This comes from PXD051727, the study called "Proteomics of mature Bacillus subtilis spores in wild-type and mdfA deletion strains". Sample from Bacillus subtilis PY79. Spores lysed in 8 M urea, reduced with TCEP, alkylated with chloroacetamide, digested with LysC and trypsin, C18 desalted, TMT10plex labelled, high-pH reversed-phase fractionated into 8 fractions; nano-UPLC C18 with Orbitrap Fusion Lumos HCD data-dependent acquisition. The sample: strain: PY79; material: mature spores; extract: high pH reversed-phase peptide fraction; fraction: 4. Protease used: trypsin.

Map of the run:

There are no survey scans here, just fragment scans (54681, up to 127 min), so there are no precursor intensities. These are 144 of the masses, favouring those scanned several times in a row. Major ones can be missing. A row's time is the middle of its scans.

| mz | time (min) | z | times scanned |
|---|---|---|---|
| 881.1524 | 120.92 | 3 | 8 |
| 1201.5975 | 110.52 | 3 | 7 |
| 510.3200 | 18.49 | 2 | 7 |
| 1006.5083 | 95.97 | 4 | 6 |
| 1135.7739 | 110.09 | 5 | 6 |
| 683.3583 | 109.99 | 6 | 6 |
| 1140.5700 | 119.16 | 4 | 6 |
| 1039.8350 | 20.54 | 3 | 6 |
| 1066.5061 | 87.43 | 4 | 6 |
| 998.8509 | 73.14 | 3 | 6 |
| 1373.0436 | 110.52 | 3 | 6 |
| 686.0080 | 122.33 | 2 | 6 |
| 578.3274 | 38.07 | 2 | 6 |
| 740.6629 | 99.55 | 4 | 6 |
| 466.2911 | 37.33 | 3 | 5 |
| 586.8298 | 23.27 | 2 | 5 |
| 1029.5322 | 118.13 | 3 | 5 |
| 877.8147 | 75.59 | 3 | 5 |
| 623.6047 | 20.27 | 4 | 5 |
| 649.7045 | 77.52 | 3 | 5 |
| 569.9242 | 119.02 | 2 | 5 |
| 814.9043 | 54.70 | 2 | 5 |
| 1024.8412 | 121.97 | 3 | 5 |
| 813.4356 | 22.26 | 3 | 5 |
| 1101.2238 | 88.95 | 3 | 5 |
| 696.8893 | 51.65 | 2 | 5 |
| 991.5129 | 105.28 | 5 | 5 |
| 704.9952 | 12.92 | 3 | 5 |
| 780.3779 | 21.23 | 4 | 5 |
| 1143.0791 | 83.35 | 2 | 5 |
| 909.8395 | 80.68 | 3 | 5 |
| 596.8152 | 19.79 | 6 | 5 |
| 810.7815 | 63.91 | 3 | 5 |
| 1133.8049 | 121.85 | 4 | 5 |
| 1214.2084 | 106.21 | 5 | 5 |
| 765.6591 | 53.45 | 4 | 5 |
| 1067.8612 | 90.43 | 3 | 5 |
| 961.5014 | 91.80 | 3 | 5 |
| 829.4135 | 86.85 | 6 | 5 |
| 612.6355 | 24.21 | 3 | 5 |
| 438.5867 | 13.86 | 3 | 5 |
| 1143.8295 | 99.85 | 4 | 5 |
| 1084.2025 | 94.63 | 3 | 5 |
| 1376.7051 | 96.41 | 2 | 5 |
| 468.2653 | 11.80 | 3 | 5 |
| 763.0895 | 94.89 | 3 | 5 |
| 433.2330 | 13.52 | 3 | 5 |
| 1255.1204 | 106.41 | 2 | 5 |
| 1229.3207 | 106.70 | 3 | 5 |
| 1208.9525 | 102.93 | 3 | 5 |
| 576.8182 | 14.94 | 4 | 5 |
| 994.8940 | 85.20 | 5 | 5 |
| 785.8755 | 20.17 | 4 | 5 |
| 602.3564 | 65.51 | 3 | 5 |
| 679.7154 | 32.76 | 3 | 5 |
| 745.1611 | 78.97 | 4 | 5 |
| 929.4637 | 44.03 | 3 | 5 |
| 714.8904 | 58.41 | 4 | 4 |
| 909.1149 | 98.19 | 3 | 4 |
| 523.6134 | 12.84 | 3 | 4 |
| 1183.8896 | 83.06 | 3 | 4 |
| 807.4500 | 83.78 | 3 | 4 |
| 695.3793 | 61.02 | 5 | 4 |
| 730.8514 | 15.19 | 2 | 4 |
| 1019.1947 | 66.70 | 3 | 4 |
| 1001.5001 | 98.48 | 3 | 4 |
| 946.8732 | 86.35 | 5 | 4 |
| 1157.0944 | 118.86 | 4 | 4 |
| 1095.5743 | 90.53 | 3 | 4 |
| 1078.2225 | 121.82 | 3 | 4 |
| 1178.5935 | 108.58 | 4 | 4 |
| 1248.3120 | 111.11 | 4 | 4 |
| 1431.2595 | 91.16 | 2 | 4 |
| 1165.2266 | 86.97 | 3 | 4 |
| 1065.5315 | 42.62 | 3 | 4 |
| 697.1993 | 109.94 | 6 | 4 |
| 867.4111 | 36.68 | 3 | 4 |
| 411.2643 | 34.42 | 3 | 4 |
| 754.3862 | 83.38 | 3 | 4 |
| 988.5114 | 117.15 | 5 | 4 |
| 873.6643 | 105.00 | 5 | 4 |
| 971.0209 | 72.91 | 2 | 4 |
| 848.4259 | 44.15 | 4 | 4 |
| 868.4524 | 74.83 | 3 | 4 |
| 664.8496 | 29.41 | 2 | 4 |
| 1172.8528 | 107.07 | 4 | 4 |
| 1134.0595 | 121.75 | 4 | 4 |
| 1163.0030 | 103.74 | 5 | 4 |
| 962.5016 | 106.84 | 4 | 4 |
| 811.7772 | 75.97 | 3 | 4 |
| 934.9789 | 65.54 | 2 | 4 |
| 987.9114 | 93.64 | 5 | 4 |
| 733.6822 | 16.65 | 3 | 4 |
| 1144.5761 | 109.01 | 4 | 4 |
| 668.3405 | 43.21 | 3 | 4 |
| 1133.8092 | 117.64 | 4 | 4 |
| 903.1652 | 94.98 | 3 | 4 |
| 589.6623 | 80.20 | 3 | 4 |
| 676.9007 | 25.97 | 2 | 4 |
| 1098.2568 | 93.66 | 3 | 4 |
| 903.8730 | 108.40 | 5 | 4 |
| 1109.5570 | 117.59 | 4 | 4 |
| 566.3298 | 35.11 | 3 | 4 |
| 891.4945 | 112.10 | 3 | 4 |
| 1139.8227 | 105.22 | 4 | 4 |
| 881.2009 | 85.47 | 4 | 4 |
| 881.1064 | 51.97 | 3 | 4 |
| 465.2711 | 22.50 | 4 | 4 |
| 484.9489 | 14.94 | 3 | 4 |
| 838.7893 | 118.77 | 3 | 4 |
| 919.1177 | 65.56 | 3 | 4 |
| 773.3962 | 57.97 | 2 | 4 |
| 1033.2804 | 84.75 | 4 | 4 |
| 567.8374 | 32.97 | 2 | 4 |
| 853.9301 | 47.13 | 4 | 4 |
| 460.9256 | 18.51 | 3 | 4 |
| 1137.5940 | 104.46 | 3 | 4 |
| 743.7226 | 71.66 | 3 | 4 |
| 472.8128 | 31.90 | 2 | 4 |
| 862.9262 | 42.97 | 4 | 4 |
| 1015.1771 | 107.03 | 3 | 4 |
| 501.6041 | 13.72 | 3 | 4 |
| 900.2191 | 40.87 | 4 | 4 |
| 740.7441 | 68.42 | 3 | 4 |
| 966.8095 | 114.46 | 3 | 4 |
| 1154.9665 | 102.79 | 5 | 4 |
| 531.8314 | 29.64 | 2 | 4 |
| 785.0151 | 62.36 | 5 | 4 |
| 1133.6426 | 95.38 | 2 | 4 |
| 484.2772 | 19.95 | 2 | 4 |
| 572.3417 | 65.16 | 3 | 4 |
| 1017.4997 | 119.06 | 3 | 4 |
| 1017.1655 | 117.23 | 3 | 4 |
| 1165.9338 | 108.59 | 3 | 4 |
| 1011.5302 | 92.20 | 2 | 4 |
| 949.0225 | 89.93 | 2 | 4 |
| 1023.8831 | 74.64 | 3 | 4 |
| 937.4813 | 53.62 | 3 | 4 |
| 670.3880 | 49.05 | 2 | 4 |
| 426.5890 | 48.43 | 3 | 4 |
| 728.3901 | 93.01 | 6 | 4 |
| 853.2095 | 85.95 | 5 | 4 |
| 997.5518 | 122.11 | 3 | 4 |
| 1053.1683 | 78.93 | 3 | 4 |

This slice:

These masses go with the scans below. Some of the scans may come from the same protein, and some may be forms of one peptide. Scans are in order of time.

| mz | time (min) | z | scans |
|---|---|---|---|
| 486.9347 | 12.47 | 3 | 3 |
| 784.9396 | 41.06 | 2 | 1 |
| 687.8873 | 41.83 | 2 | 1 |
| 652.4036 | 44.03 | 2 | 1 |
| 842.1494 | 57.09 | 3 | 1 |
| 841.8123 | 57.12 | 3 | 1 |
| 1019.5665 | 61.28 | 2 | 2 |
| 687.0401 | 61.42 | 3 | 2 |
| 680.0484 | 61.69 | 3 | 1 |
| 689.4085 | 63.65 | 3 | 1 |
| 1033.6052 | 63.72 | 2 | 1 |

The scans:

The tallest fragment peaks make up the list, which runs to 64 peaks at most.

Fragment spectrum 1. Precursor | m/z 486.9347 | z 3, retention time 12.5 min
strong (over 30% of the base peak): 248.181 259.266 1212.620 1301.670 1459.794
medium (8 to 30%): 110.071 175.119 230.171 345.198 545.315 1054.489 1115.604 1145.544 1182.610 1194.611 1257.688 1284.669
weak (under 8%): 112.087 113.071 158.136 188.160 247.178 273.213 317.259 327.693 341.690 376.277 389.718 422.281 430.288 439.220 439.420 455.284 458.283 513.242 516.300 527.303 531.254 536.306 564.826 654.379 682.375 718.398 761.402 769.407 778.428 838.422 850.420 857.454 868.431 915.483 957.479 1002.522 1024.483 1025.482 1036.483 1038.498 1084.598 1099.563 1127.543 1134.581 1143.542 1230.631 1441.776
Matches: unidentified

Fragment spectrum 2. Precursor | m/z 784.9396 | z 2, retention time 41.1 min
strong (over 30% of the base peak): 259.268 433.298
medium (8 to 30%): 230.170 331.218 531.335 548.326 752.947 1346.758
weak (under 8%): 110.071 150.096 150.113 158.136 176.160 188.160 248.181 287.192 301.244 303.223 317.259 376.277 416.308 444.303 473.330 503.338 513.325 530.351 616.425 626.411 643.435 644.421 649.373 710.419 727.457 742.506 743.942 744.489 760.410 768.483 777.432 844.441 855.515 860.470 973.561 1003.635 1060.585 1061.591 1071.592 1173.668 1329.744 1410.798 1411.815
Matches:
1. [+229.1629]-TISIM[+15.9949]QTN[+0.9840]GK[+229.1629] with an M+1 precursor [good, 90%]
Peak assignments:
230.170 → cleaved tag
303.223 → a1
331.218 → b1
376.277 → y1
416.308 → a2
433.298 → y2
444.303 → b2
503.338 → a3
513.325 → b3-H2O
531.335 → b3
548.326 → y3
616.425 → a4
626.411 → b4-H2O
644.421 → b4
649.373 → y4
727.457 → b5-CH4SO
760.410 → y5-NH3
777.432 → y5
855.515 → b6-CH4SO
860.470 → y6-CH4SO
1060.585 → y8-CH4SO
1061.591 → y8-CH4SO 13C
1071.592 → b8-CH4SO
1173.668 → y9-CH4SO

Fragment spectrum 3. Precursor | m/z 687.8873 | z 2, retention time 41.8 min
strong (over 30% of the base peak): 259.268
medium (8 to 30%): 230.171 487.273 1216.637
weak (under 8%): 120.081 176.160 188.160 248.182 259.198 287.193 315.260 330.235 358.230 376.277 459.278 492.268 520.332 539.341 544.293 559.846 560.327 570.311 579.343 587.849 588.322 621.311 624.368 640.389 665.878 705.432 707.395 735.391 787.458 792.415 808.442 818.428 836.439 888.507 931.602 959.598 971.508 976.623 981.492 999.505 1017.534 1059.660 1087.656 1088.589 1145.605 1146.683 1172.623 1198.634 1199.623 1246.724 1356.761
Matches:
1. [+229.1629]-GAETFTYK[+229.1629] [firm, 99%]
Peak assignments:
120.081 → immonium F
230.171 → cleaved tag
259.198 → a1
287.193 → b1
330.235 → a2
358.230 → b2
376.277 → y1
459.278 → a3
487.273 → b3
539.341 → y2
560.327 → a4
570.311 → b4-H2O
588.322 → b4
640.389 → y3
707.395 → a5
735.391 → b5
787.458 → y4
808.442 → a6
818.428 → b6-H2O
836.439 → b6
888.507 → y5
971.508 → a7
981.492 → b7-H2O
999.505 → b7
1088.589 → y7

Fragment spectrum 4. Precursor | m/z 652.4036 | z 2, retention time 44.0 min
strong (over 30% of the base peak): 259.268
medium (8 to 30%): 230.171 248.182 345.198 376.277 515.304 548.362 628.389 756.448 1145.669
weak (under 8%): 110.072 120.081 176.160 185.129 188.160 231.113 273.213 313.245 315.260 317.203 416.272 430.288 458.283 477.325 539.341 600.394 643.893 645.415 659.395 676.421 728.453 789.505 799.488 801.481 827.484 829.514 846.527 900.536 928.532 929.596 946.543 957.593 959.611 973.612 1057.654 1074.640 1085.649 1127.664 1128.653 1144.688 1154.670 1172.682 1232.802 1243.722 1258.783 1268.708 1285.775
Matches:
1. [+229.1629]-DLGLQATK[+229.1629] [firm, 99%]
Peak assignments:
230.171 → cleaved tag
317.203 → a1
345.198 → b1
376.277 → y1
430.288 → a2
458.283 → b2
477.325 → y2
515.304 → b3
548.362 → y3
600.394 → a4
628.389 → b4
643.893 → p-NH3++
659.395 → y4-NH3
676.421 → y4
728.453 → a5
756.448 → b5
789.505 → y5
799.488 → a6
827.484 → b6
846.527 → y6
900.536 → a7
928.532 → b7
959.611 → y7

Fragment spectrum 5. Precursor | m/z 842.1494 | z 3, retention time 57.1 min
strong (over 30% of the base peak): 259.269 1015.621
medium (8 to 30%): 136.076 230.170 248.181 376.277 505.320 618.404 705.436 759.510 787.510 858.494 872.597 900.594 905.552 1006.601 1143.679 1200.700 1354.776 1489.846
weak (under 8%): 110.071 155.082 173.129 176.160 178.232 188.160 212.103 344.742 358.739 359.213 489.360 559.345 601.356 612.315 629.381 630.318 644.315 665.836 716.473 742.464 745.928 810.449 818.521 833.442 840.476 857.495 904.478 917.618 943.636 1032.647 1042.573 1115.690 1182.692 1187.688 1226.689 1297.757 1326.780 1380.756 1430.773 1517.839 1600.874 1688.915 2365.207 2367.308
Matches:
1. [+229.1629]-EK[+229.1629]AIDQGPGYTSISLEK[+229.1629] with an M+1 precursor [firm, 99%]
Peak assignments:
136.076 → immonium Y
155.082 → int(GP)
212.103 → int(GPG)
230.170 → cleaved tag
358.739 → b2++
359.213 → b1
376.277 → y1
505.320 → y2
618.404 → y3
705.436 → y4
716.473 → b2
759.510 → a3
787.510 → b3
818.521 → y5
872.597 → a4
900.594 → b4
905.552 → y6
1006.601 → y7
1015.621 → b5
1115.690 → a6
1143.679 → b6
1182.692 → b7-H2O
1200.700 → b7
1226.689 → y9
1297.757 → b8
1326.780 → a9
1354.776 → b9
1380.756 → y11
1489.846 → a10
1517.839 → b10
1600.874 → b11-H2O

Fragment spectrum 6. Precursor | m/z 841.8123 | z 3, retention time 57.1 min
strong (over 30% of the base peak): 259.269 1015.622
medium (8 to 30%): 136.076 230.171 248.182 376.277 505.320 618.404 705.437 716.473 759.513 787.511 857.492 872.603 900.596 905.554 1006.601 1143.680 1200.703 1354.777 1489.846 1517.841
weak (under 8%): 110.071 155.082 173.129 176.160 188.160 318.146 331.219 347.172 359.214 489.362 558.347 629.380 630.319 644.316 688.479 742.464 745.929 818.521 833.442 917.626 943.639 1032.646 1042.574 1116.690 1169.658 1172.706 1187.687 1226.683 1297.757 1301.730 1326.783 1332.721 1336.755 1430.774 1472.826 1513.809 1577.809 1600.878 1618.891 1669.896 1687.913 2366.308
Matches:
1. [+229.1629]-EK[+229.1629]AIDQGPGYTSISLEK[+229.1629] [firm, 99%]
Peak assignments:
136.076 → immonium Y
155.082 → int(GP)
230.171 → cleaved tag
318.146 → int(PGY)
331.219 → a1
359.214 → b1
376.277 → y1
505.320 → y2
618.404 → y3
688.479 → a2
705.437 → y4
716.473 → b2
759.513 → a3
787.511 → b3
818.521 → y5
872.603 → a4
900.596 → b4
905.554 → y6
1006.601 → y7
1015.622 → b5
1143.680 → b6
1169.658 → y8
1172.706 → a7
1200.703 → b7
1226.683 → y9
1297.757 → b8
1326.783 → a9
1354.777 → b9
1489.846 → a10
1517.841 → b10
1600.878 → b11-H2O
1618.891 → b11
1687.913 → b12-H2O

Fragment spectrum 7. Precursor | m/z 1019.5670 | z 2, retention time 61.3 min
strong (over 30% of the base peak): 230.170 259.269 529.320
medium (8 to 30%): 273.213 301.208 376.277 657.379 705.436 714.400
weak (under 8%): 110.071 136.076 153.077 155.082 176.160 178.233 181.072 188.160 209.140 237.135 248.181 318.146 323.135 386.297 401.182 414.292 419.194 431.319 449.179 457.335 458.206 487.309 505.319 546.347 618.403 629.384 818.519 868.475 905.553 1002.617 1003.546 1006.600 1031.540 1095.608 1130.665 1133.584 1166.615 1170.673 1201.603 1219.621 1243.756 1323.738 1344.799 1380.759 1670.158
Matches:
1. [+229.1629]-AIDQGPGYTSISLEK[+229.1629] with an M+1 precursor [firm, 99%]
Peak assignments:
136.076 → immonium Y
155.082 → int(GP)
230.170 → cleaved tag
273.213 → a1
301.208 → b1
318.146 → int(PGY)
376.277 → y1
386.297 → a2
414.292 → b2
419.194 → int(PGYT)
487.309 → y2-H2O
505.319 → y2
529.320 → b3
618.403 → y3
629.384 → a4
657.379 → b4
705.436 → y4
714.400 → b5
818.519 → y5
868.475 → b7
905.553 → y6
1003.546 → a8
1006.600 → y7
1031.540 → b8
1201.603 → b10-H2O
1219.621 → b10
1323.738 → y10
1380.759 → y11

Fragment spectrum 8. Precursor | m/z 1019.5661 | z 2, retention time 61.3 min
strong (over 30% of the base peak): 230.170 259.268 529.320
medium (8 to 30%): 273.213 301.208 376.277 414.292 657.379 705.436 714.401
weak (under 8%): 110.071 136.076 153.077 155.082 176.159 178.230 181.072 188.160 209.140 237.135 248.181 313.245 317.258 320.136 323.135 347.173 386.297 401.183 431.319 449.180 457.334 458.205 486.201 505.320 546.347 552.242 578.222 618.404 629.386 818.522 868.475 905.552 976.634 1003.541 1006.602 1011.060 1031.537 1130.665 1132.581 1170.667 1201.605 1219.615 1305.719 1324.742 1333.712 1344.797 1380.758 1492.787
Matches:
1. [+229.1629]-AIDQGPGYTSISLEK[+229.1629] with an M+1 precursor [firm, 99%]
Peak assignments:
136.076 → immonium Y
155.082 → int(GP)
230.170 → cleaved tag
273.213 → a1
301.208 → b1
376.277 → y1
386.297 → a2
414.292 → b2
505.320 → y2
529.320 → b3
618.404 → y3
629.386 → a4
657.379 → b4
705.436 → y4
714.401 → b5
818.522 → y5
868.475 → b7
905.552 → y6
1003.541 → a8
1006.602 → y7
1031.537 → b8
1132.581 → b9
1201.605 → b10-H2O
1219.615 → b10
1305.719 → y10-H2O
1380.758 → y11

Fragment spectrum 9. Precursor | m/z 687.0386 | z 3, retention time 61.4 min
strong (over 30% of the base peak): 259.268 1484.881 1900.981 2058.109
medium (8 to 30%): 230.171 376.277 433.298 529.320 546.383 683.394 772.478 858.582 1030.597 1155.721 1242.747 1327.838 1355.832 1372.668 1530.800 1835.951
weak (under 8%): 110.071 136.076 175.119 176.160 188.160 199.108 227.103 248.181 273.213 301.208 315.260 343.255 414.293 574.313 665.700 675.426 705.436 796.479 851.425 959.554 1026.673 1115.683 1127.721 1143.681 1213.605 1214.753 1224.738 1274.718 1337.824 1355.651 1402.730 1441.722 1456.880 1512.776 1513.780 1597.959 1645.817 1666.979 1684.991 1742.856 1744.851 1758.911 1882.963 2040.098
Matches: no peptide assigned

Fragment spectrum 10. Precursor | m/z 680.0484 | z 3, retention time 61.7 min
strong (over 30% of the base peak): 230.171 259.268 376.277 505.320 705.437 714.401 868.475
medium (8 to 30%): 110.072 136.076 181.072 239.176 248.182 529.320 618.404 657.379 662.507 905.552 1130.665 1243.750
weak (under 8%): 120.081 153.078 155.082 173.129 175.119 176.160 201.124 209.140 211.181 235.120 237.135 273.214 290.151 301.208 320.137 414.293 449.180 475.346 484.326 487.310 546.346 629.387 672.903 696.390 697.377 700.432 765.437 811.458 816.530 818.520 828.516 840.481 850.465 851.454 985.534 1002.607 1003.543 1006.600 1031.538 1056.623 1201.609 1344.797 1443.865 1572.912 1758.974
Matches:
1. [+229.1629]-AIDQGPGYTSISLEK[+229.1629] with an M+1 precursor [firm, 99%]
Peak assignments:
136.076 → immonium Y
155.082 → int(GP)
173.129 → int(SI-CO)
201.124 → int(SI)
230.171 → cleaved tag
273.214 → a1
301.208 → b1
376.277 → y1
414.293 → b2
487.310 → y2-H2O
505.320 → y2
529.320 → b3
618.404 → y3
629.387 → a4
657.379 → b4
696.390 → b5-H2O
697.377 → b5-NH3
705.437 → y4
714.401 → b5
811.458 → b6
818.520 → y5
840.481 → a7
850.465 → b7-H2O
851.454 → b7-NH3
868.475 → b7
905.552 → y6
1003.543 → a8
1006.600 → y7
1031.538 → b8
1201.609 → b10-H2O

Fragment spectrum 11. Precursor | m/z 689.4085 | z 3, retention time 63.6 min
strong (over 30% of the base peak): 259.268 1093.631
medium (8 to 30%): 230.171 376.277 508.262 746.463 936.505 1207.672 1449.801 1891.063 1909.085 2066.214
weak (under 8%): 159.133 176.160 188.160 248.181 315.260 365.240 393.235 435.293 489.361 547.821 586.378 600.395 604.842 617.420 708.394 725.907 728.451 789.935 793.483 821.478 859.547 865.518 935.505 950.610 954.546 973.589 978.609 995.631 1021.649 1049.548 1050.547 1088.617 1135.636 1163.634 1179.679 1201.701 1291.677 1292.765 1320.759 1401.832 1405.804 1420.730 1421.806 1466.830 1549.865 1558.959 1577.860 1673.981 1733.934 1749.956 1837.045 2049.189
Matches:
1. [+229.1629]-YDK[+229.1629]LDNIEQLK[+229.1629] [firm, 99%]
Peak assignments:
230.171 → cleaved tag
365.240 → a1
376.277 → y1
393.235 → b1
489.361 → y2
508.262 → b2
586.378 → int(DK[+229.1629]L)
600.395 → y3-NH3
617.420 → y3
728.451 → y4-H2O
746.463 → y4
859.547 → y5
865.518 → b3
950.610 → a4
973.589 → y6
978.609 → b4
1088.617 → y7
1093.631 → b5
1179.679 → a6
1201.701 → y8
1207.672 → b6
1292.765 → a7
1320.759 → b7
1421.806 → a8
1449.801 → b8
1549.865 → a9
1558.959 → y9
1577.860 → b9
1673.981 → y10
2066.214 → p

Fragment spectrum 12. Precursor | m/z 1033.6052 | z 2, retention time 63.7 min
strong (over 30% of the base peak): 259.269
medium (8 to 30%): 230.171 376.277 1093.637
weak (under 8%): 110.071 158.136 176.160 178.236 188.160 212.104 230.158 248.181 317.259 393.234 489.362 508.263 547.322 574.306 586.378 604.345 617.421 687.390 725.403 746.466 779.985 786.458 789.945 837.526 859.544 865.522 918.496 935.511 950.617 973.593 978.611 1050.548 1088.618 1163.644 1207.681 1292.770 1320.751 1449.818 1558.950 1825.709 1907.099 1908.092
Same neutral mass as scan 11, at another charge and at about the same time. Shared peaks include scan 11's y1, y2, y3, y4, y5, y6, y7 and y9.
Matches:
1. [+229.1629]-YDK[+229.1629]LDNIEQLK[+229.1629] [firm, 99%]
Peak assignments:
230.171 → cleaved tag
376.277 → y1
393.234 → b1
489.362 → y2
508.263 → b2
547.322 → b5++
586.378 → int(DK[+229.1629]L)
604.345 → b6++
617.421 → y3
725.403 → b8++
746.466 → y4
779.985 → y9++
837.526 → a3
859.544 → y5
865.522 → b3
950.617 → a4
973.593 → y6
978.611 → b4
1088.618 → y7
1093.637 → b5
1207.681 → b6
1292.770 → a7
1320.751 → b7
1449.818 → b8
1558.950 → y9

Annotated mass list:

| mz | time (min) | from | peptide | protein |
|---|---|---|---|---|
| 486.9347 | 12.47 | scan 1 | unknown | - |
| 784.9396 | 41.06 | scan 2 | [+229.1629]-TISIM[+15.9949]QTN[+0.9840]GK[+229.1629] with an M+1 precursor | fhuD |
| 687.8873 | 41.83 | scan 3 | [+229.1629]-GAETFTYK[+229.1629] | fhuD |
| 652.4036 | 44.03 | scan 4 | [+229.1629]-DLGLQATK[+229.1629] | fhuD |
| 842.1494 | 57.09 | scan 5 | [+229.1629]-EK[+229.1629]AIDQGPGYTSISLEK[+229.1629] with an M+1 precursor | fhuD |
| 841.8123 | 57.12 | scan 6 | [+229.1629]-EK[+229.1629]AIDQGPGYTSISLEK[+229.1629] | fhuD |
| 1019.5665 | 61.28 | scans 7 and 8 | [+229.1629]-AIDQGPGYTSISLEK[+229.1629] with an M+1 precursor | fhuD |
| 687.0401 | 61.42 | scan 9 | unknown | - |
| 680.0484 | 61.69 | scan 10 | [+229.1629]-AIDQGPGYTSISLEK[+229.1629] with an M+1 precursor | fhuD |
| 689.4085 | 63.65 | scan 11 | [+229.1629]-YDK[+229.1629]LDNIEQLK[+229.1629] | fhuD |
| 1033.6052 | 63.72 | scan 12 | [+229.1629]-YDK[+229.1629]LDNIEQLK[+229.1629] | fhuD |

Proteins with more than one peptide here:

- Scans 2, 3, 4, 5, 6, 7, 8, 10, 11 and 12: 6 peptides of Iron(3+)-hydroxamate-binding protein FhuD (fhuD, P37580). These scans cover residues 39-46, 143-153, 191-200, 219-226 and 230-246 of its 315 residues.